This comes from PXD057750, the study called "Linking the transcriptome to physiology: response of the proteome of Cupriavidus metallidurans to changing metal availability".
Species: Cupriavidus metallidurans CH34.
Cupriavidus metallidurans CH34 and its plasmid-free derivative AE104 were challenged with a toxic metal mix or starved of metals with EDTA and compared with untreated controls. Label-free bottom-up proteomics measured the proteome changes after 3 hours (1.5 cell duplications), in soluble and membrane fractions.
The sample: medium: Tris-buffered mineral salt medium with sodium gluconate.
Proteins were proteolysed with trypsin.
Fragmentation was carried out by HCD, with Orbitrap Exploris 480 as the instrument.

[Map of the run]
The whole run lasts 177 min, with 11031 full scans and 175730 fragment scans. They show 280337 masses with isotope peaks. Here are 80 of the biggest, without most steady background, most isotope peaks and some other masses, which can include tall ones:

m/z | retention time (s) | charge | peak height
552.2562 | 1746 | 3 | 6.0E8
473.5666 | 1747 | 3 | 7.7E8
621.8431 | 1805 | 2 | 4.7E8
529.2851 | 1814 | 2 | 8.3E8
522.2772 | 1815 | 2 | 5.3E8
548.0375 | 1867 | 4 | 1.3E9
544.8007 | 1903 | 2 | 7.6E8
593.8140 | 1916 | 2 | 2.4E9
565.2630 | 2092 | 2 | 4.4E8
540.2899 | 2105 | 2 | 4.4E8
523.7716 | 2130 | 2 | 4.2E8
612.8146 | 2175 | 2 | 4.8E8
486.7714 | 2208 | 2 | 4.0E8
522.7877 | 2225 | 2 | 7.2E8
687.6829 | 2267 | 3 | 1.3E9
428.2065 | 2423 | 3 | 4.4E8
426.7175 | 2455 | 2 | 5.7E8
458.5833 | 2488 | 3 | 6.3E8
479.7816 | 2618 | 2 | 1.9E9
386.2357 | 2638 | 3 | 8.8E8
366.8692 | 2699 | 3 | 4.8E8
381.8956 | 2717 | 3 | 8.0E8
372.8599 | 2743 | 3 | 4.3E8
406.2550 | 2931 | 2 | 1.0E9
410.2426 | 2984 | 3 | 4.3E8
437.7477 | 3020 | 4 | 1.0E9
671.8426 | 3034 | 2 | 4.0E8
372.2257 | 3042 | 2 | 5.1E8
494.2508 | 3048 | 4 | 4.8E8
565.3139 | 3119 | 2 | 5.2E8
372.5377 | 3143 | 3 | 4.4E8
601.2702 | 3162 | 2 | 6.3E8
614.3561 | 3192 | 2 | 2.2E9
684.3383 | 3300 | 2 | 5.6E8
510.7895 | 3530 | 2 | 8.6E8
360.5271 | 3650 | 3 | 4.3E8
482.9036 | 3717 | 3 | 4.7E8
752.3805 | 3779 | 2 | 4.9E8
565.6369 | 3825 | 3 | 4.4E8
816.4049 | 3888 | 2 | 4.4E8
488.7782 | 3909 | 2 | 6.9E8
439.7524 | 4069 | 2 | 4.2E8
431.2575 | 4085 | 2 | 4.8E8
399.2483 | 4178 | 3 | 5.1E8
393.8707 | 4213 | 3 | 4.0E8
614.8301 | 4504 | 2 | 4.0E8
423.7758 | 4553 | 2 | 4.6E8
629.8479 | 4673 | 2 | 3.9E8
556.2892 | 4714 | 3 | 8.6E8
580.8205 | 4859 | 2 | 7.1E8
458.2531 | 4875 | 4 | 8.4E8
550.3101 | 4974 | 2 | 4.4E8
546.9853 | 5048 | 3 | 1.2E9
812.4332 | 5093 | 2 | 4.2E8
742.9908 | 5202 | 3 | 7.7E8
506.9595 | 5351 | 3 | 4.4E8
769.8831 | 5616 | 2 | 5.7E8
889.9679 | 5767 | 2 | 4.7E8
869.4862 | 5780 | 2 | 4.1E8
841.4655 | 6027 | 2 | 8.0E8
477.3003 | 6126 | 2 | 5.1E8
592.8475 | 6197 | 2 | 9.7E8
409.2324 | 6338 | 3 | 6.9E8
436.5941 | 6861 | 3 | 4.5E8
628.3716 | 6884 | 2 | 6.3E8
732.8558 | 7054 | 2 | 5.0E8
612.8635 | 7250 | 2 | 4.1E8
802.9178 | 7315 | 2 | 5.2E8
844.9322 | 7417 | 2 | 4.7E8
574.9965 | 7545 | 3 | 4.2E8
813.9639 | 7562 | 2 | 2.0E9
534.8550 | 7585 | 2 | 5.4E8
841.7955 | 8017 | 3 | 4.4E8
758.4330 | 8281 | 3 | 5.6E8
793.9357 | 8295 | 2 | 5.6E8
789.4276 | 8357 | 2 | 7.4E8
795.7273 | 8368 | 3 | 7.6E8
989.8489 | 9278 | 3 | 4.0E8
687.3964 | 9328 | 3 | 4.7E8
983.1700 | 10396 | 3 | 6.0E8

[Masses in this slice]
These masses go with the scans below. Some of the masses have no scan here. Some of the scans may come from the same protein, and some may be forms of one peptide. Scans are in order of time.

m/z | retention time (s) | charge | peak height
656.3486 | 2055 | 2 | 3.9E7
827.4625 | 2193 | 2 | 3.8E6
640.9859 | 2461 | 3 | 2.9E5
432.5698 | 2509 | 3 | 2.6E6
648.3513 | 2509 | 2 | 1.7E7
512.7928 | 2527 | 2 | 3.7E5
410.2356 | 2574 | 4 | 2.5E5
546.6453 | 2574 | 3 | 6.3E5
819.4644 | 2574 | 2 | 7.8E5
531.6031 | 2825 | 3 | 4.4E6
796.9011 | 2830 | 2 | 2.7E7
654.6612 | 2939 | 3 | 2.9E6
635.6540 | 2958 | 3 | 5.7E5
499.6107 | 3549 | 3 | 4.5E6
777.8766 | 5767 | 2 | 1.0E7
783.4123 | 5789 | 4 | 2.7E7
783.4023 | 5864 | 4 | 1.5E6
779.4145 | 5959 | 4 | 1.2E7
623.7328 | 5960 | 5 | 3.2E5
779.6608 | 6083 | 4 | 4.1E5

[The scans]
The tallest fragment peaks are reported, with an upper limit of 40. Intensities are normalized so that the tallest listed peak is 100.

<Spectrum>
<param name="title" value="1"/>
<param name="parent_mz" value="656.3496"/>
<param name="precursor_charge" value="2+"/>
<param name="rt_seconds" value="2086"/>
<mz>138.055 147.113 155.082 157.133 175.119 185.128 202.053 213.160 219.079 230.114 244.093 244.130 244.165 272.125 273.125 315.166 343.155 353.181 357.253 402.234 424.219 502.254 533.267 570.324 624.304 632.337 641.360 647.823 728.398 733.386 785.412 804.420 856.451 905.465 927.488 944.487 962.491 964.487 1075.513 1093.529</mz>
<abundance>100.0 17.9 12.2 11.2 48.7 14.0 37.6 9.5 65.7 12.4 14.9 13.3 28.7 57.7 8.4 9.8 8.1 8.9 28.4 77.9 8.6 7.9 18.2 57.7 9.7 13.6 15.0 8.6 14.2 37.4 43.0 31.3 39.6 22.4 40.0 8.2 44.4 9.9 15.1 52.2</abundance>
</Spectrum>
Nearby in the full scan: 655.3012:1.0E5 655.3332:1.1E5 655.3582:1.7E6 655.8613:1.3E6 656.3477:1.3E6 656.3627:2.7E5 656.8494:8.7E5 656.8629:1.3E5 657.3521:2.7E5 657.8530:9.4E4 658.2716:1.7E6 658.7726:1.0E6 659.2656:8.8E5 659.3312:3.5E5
Best candidate: GDVLAAGSAPAP(ox)AAK
Assignment confidence: 0.70
Alternatives: anything else (0.30)
Source protein: Dihydrolipoyllysine-residue succinyltransferase component of 2-oxoglutarate dehydrogenase complex (sucB, Q1LLP8), if the peptide is right
Peaks accounted for: y1 = 147.113; a3 = 244.130; b3 = 272.125; int. APAP(ox) = 353.181; y4 = 402.234; int. PAP(ox)AA = 424.219; y6 = 570.324; y7 = 641.360; y8 = 728.398; y9 = 785.412; y10 = 856.451; y11 = 927.488

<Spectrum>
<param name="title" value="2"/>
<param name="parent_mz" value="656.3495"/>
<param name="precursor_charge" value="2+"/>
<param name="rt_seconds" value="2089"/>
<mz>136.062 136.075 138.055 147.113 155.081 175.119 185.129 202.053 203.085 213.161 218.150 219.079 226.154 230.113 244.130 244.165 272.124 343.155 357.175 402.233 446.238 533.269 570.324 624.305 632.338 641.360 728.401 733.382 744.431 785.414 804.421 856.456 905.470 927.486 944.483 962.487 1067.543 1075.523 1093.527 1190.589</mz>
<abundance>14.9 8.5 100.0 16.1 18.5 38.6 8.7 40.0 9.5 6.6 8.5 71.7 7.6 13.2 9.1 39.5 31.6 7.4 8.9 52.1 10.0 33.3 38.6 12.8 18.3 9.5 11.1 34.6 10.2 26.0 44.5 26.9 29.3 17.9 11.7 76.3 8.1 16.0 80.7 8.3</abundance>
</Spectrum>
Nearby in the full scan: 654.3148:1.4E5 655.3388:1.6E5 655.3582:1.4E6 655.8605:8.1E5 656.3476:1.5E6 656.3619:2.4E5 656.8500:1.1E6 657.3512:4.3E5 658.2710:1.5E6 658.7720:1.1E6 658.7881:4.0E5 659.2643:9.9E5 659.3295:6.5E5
Best candidate: GDVLAAGSAPAP(ox)AAK
Assignment confidence: 0.70
Alternatives: anything else (0.30)
Source protein: Dihydrolipoyllysine-residue succinyltransferase component of 2-oxoglutarate dehydrogenase complex (sucB, Q1LLP8), if the peptide is right
Peaks accounted for: y1 = 147.113; y2 = 218.150; a3 = 244.130; b3 = 272.124; y4 = 402.233; y6 = 570.324; y7 = 641.360; y8 = 728.401; y9 = 785.414; y10 = 856.456; y11 = 927.486

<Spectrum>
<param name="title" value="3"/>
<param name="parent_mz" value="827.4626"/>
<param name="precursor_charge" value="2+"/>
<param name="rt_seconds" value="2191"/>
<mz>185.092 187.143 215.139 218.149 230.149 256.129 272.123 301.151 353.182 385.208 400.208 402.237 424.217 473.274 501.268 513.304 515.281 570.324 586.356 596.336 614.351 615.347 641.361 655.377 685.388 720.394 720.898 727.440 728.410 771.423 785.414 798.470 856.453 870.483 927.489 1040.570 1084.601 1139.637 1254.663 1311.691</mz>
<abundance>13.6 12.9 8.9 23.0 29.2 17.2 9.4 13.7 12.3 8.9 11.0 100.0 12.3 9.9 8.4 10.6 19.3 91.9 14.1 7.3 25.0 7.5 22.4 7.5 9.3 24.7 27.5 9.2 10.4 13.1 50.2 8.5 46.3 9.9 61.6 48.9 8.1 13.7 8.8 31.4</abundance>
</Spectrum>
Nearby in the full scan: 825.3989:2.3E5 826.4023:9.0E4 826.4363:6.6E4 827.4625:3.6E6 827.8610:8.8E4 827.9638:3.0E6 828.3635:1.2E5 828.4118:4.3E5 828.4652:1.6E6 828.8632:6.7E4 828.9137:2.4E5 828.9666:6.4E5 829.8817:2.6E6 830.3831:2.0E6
Best candidate: ITKGDVLAAGSAPAP(ox)AAK
Assignment confidence: 0.75
Alternatives: anything else (0.25)
Source protein: Dihydrolipoyllysine-residue succinyltransferase component of 2-oxoglutarate dehydrogenase complex (sucB, Q1LLP8), if the peptide is right
Peaks accounted for: int. AP(ox) = 185.092; a2 = 187.143; b2 = 215.139; y2 = 218.149; int. TK = 230.149; int. SAP = 256.129; int. GDV = 272.123; int. KGD = 301.151; int. APAP(ox) = 353.182; y4-NH3 = 385.208; y4 = 402.237; int. PAP(ox)AA = 424.217; y5 = 473.274; b5 = 515.281; y6 = 570.324; a6 = 586.356; b6-H2O = 596.336; b6 = 614.351; y7 = 641.361; y16²⁺ = 720.394; y16²⁺ 13C = 720.898; b7 = 727.440; y9 = 785.414; b8 = 798.470; y10 = 856.453; y11 = 927.489; y12 = 1040.570; b12 = 1084.601; y13 = 1139.637; y14 = 1254.663; y15 = 1311.691

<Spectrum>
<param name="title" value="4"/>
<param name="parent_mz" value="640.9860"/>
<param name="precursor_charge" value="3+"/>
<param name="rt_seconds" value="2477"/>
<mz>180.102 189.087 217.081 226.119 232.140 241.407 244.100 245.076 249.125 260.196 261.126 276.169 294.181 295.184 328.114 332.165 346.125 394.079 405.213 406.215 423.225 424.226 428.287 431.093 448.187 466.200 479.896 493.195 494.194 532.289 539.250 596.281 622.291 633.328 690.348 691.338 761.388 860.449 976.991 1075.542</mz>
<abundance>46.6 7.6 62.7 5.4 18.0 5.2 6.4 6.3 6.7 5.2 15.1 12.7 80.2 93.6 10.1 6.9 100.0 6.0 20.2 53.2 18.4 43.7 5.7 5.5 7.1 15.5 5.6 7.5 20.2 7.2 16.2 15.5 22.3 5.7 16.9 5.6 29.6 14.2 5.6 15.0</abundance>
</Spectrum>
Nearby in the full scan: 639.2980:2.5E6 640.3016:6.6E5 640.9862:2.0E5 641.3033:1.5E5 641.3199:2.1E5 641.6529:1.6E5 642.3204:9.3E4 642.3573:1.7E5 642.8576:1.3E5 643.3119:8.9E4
Best candidate: LM(ox)AEGGLSASQVAGTGKDGR
Assignment confidence: 0.90
Source protein: Dihydrolipoyllysine-residue succinyltransferase component of 2-oxoglutarate dehydrogenase complex (sucB, Q1LLP8)
Peaks accounted for: y2 = 232.140; b2 = 261.126; b3 = 332.165; y5 = 532.289; y6 = 633.328; y7 = 690.348; y8 = 761.388; y9 = 860.449; y11 = 1075.542

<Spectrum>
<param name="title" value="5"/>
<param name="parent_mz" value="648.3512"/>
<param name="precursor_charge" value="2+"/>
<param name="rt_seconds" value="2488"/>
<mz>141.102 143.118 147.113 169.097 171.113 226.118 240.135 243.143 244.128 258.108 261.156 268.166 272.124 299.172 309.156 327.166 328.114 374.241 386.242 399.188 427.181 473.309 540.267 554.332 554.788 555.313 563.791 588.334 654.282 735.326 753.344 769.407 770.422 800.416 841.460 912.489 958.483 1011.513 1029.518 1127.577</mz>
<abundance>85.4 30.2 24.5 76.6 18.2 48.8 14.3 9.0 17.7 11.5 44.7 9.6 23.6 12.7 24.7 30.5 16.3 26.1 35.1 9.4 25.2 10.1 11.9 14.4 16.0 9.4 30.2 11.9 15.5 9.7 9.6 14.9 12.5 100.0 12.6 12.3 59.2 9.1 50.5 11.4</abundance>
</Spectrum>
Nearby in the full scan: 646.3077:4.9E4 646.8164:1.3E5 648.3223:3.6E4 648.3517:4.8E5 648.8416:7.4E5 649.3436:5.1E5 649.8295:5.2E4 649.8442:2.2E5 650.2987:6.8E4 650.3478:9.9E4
Best candidate: GDVLAAGSAPAPAAK
Assignment confidence: 0.90
Source protein: Dihydrolipoyllysine-residue succinyltransferase component of 2-oxoglutarate dehydrogenase complex (sucB, Q1LLP8)
Peaks accounted for: y1 = 147.113; a3 = 244.128; b3 = 272.124; y4 = 386.242; y6 = 554.332; y9 = 769.407

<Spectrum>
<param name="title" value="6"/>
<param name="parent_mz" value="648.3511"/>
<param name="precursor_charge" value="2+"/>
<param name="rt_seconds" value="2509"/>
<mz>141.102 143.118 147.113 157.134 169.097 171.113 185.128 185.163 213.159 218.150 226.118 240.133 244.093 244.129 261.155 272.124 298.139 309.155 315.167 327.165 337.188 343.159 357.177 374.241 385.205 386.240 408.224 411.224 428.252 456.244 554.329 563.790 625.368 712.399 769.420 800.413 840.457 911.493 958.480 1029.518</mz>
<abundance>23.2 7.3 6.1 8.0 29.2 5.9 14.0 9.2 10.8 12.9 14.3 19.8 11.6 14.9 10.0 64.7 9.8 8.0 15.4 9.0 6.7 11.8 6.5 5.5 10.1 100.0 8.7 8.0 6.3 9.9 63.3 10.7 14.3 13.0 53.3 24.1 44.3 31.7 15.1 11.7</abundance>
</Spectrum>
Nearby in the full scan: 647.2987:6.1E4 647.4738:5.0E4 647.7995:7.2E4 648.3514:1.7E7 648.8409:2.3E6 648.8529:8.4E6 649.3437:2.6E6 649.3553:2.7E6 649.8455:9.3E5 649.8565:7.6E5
Same precursor as scan 5 and at about the same time. The peaks in common include scan 5's b3, y1, y4, y6 and y9.
Best candidate: GDVLAAGSAPAPAAK
Assignment confidence: 0.99
Source protein: Dihydrolipoyllysine-residue succinyltransferase component of 2-oxoglutarate dehydrogenase complex (sucB, Q1LLP8)
Peaks accounted for: int. AP-CO = 141.102; y1 = 147.113; int. LA-CO = 157.134; int. AP = 169.097; int. LA = 185.128; int. VL-CO = 185.163; int. VL = 213.159; y2 = 218.150; int. APA = 240.133; a3 = 244.129; b3 = 272.124; int. SAPA = 327.165; int. APAP = 337.188; b4 = 385.205; y4 = 386.240; int. PAPAA = 408.224; a5 = 428.252; b5 = 456.244; y6 = 554.329; y7 = 625.368; y8 = 712.399; y9 = 769.420; y10 = 840.457; y11 = 911.493

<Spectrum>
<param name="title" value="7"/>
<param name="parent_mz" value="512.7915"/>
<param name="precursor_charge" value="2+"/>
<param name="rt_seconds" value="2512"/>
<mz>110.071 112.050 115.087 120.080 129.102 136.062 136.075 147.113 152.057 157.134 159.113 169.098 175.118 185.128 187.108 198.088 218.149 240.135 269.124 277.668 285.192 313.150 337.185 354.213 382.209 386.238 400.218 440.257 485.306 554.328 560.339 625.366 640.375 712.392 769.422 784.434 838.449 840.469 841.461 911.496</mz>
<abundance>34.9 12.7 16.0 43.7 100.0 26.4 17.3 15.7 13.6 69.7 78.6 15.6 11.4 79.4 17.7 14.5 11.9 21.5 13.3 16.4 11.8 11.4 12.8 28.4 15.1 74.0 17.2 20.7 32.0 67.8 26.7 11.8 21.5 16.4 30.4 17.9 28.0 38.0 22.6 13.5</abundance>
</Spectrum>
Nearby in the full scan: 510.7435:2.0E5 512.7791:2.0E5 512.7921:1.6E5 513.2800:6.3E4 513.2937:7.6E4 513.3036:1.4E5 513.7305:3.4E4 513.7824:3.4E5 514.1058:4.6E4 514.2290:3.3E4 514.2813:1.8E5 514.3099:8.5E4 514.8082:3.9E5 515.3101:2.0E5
Compared with scan 6, this peptide measures about 271.12 Da lighter. The peaks in common include that scan's y2, y4, y6, y7, y8, y9, y10 and y11. Shifted by that mass: that scan's b5 to 185.128 (b2 here).
Best candidate: LAAGSAPAPAAK
Assignment confidence: 0.99
Source protein: Dihydrolipoyllysine-residue succinyltransferase component of 2-oxoglutarate dehydrogenase complex (sucB, Q1LLP8)
Peaks accounted for: y1-H2O = 129.102; y1 = 147.113; a2 = 157.134; int. AP = 169.098; b2 = 185.128; y2 = 218.149; int. APA = 240.135; y6²⁺ = 277.668; int. GSAP = 313.150; int. APAP = 337.185; b5-H2O = 382.209; y4 = 386.238; b5 = 400.218; y5-NH3 = 440.257; y6 = 554.328; y7 = 625.366; y8 = 712.392; y9 = 769.422; y10 = 840.469; y11 = 911.496

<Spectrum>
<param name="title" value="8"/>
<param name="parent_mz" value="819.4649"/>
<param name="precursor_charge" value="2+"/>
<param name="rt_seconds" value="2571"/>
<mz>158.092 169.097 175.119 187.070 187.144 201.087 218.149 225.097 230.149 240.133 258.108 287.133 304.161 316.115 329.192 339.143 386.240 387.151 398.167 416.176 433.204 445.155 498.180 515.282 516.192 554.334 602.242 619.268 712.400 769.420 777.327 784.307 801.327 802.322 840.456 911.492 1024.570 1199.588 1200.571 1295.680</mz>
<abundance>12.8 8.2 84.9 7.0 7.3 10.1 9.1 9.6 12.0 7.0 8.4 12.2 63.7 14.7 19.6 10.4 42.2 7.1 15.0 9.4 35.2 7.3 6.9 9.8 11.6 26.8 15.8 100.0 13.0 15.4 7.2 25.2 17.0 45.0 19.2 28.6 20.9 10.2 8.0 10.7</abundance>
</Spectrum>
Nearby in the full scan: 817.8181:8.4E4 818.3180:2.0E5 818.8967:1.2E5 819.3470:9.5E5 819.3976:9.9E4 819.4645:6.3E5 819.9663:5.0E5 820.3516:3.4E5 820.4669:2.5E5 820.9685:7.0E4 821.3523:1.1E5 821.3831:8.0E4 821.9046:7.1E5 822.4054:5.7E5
Relative to scan 5, this peptide measures about 342.23 Da heavier. The peaks in common include scan 5's y4, y6 and y9.
Best candidate: ITKGDVLAAGSAPAPAAK
Assignment confidence: 0.99
Source protein: Dihydrolipoyllysine-residue succinyltransferase component of 2-oxoglutarate dehydrogenase complex (sucB, Q1LLP8)
Peaks accounted for: a2 = 187.144; y2 = 218.149; int. APA = 240.133; int. AAGS = 287.133; y4 = 386.240; b5 = 515.282; y6 = 554.334; y8 = 712.400; y9 = 769.420; y10 = 840.456; y11 = 911.492; y12 = 1024.570; y15 = 1295.680

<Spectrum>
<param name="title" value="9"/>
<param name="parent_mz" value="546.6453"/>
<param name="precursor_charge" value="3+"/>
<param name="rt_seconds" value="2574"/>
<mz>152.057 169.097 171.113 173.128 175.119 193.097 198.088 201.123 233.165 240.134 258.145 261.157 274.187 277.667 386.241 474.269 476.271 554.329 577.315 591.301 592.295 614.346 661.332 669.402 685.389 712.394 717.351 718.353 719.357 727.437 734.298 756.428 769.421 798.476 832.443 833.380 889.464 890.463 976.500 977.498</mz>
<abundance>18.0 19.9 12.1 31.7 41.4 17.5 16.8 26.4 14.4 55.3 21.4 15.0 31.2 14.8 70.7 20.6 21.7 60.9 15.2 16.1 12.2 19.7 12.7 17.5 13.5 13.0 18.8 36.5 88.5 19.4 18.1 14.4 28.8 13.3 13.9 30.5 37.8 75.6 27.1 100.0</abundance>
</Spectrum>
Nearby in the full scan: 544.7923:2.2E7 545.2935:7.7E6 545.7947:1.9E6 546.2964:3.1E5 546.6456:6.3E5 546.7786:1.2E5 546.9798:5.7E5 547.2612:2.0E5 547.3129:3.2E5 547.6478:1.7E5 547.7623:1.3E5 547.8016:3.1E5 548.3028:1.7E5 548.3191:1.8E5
The same neutral mass as scan 8, in a different charge state and at about the same time. Recurring here: that scan's y4, y6, y8 and y9.
Best candidate: ITKGDVLAAGSAPAPAAK
Assignment confidence: 0.90
Source protein: Dihydrolipoyllysine-residue succinyltransferase component of 2-oxoglutarate dehydrogenase complex (sucB, Q1LLP8)
Peaks accounted for: y2-NH3 = 201.123; int. APA = 240.134; b5²⁺ = 258.145; y6²⁺ = 277.667; y4 = 386.241; y6 = 554.329; b6 = 614.346; y8 = 712.394; b7 = 727.437; y9 = 769.421; b8 = 798.476

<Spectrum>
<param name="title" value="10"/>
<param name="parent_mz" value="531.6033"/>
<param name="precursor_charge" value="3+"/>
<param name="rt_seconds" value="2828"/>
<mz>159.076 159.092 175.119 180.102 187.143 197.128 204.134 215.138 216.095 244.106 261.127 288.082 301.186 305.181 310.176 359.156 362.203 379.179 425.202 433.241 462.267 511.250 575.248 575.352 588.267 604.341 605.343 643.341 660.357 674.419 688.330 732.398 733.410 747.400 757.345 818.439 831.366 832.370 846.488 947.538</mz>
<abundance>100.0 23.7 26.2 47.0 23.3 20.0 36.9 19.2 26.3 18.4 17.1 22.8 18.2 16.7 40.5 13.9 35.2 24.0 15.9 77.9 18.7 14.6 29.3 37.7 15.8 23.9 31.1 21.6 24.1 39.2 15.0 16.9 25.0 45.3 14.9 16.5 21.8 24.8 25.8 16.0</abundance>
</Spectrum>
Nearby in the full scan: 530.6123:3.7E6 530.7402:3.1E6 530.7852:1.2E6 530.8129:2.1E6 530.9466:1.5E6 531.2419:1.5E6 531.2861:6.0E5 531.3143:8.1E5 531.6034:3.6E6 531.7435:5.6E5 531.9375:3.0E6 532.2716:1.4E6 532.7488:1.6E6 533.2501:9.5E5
Compared with scan 4, the neutral mass is about 328.15 Da lighter. Shared peaks include that scan's b2. Shifted by that mass: scan 4's y5 to 204.134 (y2 here), y6 to 305.181 (y3 here), y7 to 362.203 (y4 here), y8 to 433.241 (y5 here), y11 to 747.400 (y8 here).
Best candidate: LM(ox)AEGGLSASQVAGTGK
Assignment confidence: 0.99
Source protein: Dihydrolipoyllysine-residue succinyltransferase component of 2-oxoglutarate dehydrogenase complex (sucB, Q1LLP8)
Peaks accounted for: b2-CH4SO = 197.128; y2 = 204.134; b2 = 261.127; y3 = 305.181; y4 = 362.203; y5 = 433.241; b6-CH4SO = 511.250; b6 = 575.248; y7-NH3 = 643.341; b7 = 688.330; y8 = 747.400; y9 = 818.439

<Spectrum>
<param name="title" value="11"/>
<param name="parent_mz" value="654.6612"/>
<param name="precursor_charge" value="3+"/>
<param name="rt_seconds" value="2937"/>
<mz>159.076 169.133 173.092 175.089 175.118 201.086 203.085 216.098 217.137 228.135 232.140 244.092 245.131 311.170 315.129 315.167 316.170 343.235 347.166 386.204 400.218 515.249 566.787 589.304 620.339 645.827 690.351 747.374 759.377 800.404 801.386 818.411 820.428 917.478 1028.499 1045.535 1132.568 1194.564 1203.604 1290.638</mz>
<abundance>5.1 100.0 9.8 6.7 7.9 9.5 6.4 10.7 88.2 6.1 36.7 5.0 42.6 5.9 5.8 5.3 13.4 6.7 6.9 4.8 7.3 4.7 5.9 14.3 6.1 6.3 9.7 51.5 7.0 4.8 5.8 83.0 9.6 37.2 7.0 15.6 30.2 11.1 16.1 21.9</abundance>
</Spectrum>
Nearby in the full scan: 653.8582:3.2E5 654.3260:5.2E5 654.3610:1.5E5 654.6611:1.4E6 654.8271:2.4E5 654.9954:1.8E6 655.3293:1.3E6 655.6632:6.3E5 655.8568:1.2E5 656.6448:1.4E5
Best candidate: LMAEGGLSASQVAGTGK(cam)DGR
Assignment confidence: 0.75
Alternatives: anything else (0.25)
Source protein: Dihydrolipoyllysine-residue succinyltransferase component of 2-oxoglutarate dehydrogenase complex (sucB, Q1LLP8), if the peptide is right
Peaks accounted for: int. SA = 159.076; int. AE-CO = 173.092; int. MA-CO = 175.089; y1 = 175.118; int. AE = 201.086; int. MA = 203.085; int. SQ = 216.098; a2 = 217.137; int. QV = 228.135; y2 = 232.140; int. EGG = 244.092; b2 = 245.131; int. AEGG = 315.129; int. SQV = 315.167; b3 = 316.170; y3 = 347.166; int. ASQV = 386.204; y11²⁺ = 566.787; y5 = 589.304; y13²⁺ = 645.827; y6 = 690.351; y7 = 747.374; b8 = 759.377; y8-H2O = 800.404; y8-NH3 = 801.386; y8 = 818.411; y9 = 917.478; y10 = 1045.535; y11 = 1132.568; y12 = 1203.604; y13 = 1290.638

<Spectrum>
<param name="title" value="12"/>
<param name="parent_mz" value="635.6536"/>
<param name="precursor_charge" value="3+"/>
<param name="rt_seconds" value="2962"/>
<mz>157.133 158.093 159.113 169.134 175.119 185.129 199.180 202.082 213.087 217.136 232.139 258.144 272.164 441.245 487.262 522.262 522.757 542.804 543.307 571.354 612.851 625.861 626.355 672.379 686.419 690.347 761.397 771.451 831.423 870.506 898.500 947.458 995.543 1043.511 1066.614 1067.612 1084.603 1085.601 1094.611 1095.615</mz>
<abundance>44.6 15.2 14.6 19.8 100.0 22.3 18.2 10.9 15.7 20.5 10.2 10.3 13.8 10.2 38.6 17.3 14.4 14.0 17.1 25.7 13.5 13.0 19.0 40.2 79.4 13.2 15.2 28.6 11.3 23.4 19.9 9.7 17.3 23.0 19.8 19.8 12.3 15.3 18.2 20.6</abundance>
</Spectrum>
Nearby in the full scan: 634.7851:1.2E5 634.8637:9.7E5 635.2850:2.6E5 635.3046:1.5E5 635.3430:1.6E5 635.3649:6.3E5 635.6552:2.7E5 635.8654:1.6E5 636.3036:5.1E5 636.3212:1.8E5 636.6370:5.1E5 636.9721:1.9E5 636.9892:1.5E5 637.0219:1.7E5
Against scan 4, the neutral mass is about 16.00 Da lighter. The peaks in common include scan 4's y2, y7 and y8.
Best candidate: LMAEGGLSASQVAGTGKDGR
Assignment confidence: 0.60
Alternatives: anything else (0.40)
Source protein: Dihydrolipoyllysine-residue succinyltransferase component of 2-oxoglutarate dehydrogenase complex (sucB, Q1LLP8), if the peptide is right
Peaks accounted for: y1-NH3 = 158.093; y1 = 175.119; a2 = 217.136; y2 = 232.139; y7 = 690.347; y8 = 761.397

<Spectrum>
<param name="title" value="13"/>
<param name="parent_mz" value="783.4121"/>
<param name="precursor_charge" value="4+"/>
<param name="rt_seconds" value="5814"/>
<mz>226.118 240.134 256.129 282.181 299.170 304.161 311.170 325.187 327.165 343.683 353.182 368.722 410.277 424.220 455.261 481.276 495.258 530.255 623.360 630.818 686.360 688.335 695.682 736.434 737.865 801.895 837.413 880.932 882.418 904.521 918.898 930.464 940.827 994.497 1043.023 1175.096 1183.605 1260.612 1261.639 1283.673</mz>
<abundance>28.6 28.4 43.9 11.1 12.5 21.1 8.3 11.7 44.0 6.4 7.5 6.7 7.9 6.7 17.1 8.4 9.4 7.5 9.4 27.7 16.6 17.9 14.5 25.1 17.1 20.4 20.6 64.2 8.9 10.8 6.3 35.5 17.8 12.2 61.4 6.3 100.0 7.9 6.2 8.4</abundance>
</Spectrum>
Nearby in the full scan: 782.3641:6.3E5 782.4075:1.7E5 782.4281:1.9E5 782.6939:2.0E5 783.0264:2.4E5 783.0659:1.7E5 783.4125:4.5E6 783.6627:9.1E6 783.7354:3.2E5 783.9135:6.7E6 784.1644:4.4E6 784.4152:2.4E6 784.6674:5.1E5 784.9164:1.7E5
Best candidate: AAPAP(ox)AAAKPALPQVSAQVDFAALGDRPEER
Assignment confidence: 0.45
Alternatives: AAP(ox)APAAAKPALPQVSAQVDFAALGDRPEER (0.25); anything else (0.30)
Source protein: Dihydrolipoyllysine-residue succinyltransferase component of 2-oxoglutarate dehydrogenase complex (sucB, Q1LLP8), if the peptide is right
Peaks accounted for (first sequence): int. PQ = 226.118; b3 = 240.134; int. AP(ox)A = 256.129; int. PAL = 282.181; int. AQV = 299.170; y2 = 304.161; b4 = 311.170; int. PQV = 325.187; int. AP(ox)AA = 327.165; y5²⁺ = 343.683; int. APAP(ox) = 353.182; int. KPAL = 410.277; b5 = 424.220; int. P(ox)AAAK = 455.261; b6 = 495.258; y4 = 530.255; y11²⁺ = 630.818; y5 = 686.360; y12²⁺ = 688.335; y19³⁺ = 695.682; y13²⁺ = 737.865; y14²⁺ = 801.895; y15²⁺ = 837.413; y16²⁺ = 880.932; y17²⁺ = 930.464; y27³⁺ = 940.827; y18²⁺ = 994.497; y19²⁺ = 1043.023; y22-NH3²⁺ = 1175.096; y22²⁺ = 1183.605

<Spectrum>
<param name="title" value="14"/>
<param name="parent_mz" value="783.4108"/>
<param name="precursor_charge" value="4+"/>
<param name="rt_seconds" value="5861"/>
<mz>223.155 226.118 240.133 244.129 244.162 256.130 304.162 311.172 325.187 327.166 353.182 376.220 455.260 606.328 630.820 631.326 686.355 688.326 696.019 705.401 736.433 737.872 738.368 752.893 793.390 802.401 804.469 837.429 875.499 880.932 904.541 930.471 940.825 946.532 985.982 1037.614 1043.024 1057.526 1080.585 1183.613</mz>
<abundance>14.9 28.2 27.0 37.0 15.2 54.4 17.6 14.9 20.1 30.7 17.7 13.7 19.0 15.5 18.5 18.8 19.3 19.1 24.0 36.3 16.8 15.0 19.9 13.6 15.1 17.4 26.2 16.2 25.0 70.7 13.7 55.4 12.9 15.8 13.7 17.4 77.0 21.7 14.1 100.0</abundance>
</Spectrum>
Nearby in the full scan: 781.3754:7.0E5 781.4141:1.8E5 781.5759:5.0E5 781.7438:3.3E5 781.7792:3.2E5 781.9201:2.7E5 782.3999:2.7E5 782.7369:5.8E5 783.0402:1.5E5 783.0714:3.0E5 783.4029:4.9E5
Best candidate: AAP(ox)APAAAKPALPQVSAQVDFAALGDRPEER
Assignment confidence: 0.20
Alternatives: AAPAP(ox)AAAKPALPQVSAQVDFAALGDRPEER (0.15); anything else (0.65)
Source protein: Dihydrolipoyllysine-residue succinyltransferase component of 2-oxoglutarate dehydrogenase complex (sucB, Q1LLP8), if the peptide is right
Peaks accounted for (first sequence): int. PQ = 226.118; int. APA = 240.133; b3 = 256.130; y2 = 304.162; int. APAA = 311.172; int. PQV = 325.187; b4 = 327.166; int. AP(ox)AP = 353.182; y11²⁺ = 630.820; y11²⁺ 13C = 631.326; y5 = 686.355; y12²⁺ = 688.326; y13²⁺ = 737.872; y13²⁺ 13C = 738.368; y14-NH3²⁺ = 793.390; y15²⁺ = 837.429; y16²⁺ = 880.932; y17²⁺ = 930.471; y18-NH3²⁺ = 985.982; y19²⁺ = 1043.024; b23²⁺ = 1080.585; y22²⁺ = 1183.613

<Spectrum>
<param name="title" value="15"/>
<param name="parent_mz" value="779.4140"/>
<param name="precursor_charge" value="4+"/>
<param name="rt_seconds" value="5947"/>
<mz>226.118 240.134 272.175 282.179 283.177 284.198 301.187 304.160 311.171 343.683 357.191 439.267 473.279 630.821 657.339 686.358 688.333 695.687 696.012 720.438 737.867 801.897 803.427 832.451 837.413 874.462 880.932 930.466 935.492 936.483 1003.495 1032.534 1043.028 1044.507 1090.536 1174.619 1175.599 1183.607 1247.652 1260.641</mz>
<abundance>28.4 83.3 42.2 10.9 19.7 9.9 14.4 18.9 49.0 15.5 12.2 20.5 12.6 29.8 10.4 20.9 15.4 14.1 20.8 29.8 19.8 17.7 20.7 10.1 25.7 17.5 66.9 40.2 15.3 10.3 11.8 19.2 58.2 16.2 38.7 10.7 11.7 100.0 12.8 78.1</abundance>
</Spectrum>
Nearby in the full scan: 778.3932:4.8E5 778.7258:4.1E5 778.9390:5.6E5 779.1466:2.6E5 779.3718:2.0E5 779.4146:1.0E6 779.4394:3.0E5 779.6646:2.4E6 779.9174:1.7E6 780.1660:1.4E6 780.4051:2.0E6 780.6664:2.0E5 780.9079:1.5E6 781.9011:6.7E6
Best candidate: AAPAPAAAKPALPQVSAQVDFAALGDRPEER
Assignment confidence: 0.90
Source protein: Dihydrolipoyllysine-residue succinyltransferase component of 2-oxoglutarate dehydrogenase complex (sucB, Q1LLP8)
Peaks accounted for: int. PQ = 226.118; b3 = 240.134; int. PAL = 282.179; a4 = 283.177; y2 = 304.160; b4 = 311.171; y5²⁺ = 343.683; int. PAAAK = 439.267; y11²⁺ = 630.821; y5 = 686.358; y12²⁺ = 688.333; y19³⁺ = 695.687; y13²⁺ = 737.867; y14²⁺ = 801.897; y15²⁺ = 837.413; y16²⁺ = 880.932; y17²⁺ = 930.466; y27³⁺ = 935.492; y19²⁺ = 1043.028; y22²⁺ = 1183.607; y23²⁺ = 1247.652; y11 = 1260.641
Looks chimeric with: WIGLSEAGVETIER, charge 2, m/z 780.41; its peaks: b3 = 357.191; y7 = 803.427; y8 = 874.462; y10 = 1090.536

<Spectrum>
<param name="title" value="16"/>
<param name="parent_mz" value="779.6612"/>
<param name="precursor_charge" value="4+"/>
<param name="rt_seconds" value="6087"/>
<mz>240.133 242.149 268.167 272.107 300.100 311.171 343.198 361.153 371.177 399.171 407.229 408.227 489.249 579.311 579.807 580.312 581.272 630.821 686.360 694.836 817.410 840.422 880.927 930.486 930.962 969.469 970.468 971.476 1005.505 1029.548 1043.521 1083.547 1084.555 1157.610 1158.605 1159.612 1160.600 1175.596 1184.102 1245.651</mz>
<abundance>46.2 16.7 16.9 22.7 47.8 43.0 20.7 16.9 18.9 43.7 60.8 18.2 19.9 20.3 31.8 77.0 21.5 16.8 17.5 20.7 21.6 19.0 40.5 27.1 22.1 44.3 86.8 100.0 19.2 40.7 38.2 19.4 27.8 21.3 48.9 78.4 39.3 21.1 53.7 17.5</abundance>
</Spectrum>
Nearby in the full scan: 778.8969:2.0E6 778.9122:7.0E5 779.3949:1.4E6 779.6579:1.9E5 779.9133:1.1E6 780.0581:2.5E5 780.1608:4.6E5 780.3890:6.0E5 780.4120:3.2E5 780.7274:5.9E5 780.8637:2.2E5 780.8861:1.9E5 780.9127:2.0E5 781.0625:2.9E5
Relative to scan 15, the neutral mass is about 0.99 Da heavier. The peaks in common include scan 15's b3, b4, y5, y11²⁺ and y16²⁺. Moved by the same mass, divided by the ion's charge: scan 15's y19²⁺ to 1043.521, y22²⁺ to 1184.102.
Best candidate: AAPAPAAAKPALPQ(deam)VSAQVDFAALGDRPEER
Assignment confidence: 0.65
Alternatives: AAPAPAAAKPALPQVSAQ(deam)VDFAALGDRPEER (0.10); anything else (0.25)
Source protein: Dihydrolipoyllysine-residue succinyltransferase component of 2-oxoglutarate dehydrogenase complex (sucB, Q1LLP8), if the peptide is right
Peaks accounted for (first sequence): b3 = 240.133; int. ALG = 242.149; b4 = 311.171; b5 = 408.227; y11²⁺ = 630.821; y5 = 686.360; y16²⁺ = 880.927; y8 = 971.476; y19²⁺ = 1043.521; y22-NH3²⁺ = 1175.596; y22²⁺ = 1184.102

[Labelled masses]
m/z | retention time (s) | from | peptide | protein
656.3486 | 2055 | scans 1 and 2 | GDVLAAGSAPAP(ox)AAK (uncertain) | sucB, if the peptide is right
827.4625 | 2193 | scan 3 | ITKGDVLAAGSAPAP(ox)AAK (uncertain) | sucB, if the peptide is right
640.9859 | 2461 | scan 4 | LM(ox)AEGGLSASQVAGTGKDGR | sucB
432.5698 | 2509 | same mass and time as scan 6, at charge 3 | GDVLAAGSAPAPAAK | sucB
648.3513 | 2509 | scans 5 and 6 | GDVLAAGSAPAPAAK | sucB
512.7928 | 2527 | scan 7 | LAAGSAPAPAAK | sucB
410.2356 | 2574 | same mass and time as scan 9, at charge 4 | ITKGDVLAAGSAPAPAAK | sucB
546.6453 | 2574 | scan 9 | ITKGDVLAAGSAPAPAAK | sucB
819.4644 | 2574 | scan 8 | ITKGDVLAAGSAPAPAAK | sucB
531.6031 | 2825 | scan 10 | LM(ox)AEGGLSASQVAGTGK | sucB
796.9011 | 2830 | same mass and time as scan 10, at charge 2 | LM(ox)AEGGLSASQVAGTGK | sucB
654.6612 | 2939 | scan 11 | LMAEGGLSASQVAGTGK(cam)DGR (uncertain) | sucB, if the peptide is right
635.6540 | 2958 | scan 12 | LMAEGGLSASQVAGTGKDGR (uncertain) | sucB, if the peptide is right
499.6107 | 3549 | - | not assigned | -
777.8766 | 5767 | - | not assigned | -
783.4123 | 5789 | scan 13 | AAPAP(ox)AAAKPALPQVSAQVDFAALGDRPEER (only a guess) | sucB, if the peptide is right
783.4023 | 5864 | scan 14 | AAP(ox)APAAAKPALPQVSAQVDFAALGDRPEER (only a guess) | sucB, if the peptide is right
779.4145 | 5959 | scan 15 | AAPAPAAAKPALPQVSAQVDFAALGDRPEER | sucB
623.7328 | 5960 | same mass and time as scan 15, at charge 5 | AAPAPAAAKPALPQVSAQVDFAALGDRPEER | sucB
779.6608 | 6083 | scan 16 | AAPAPAAAKPALPQ(deam)VSAQVDFAALGDRPEER (uncertain) | sucB, if the peptide is right

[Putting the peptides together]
- Scans 4, 5, 6, 7, 8, 9, 10 and 15: 6 peptides of Dihydrolipoyllysine-residue succinyltransferase component of 2-oxoglutarate dehydrogenase complex (sucB, Q1LLP8). These scans cover residues 124-192 of its 419 residues. Scans 1, 2, 3, 11, 12, 13, 14 and 16 may belong here too.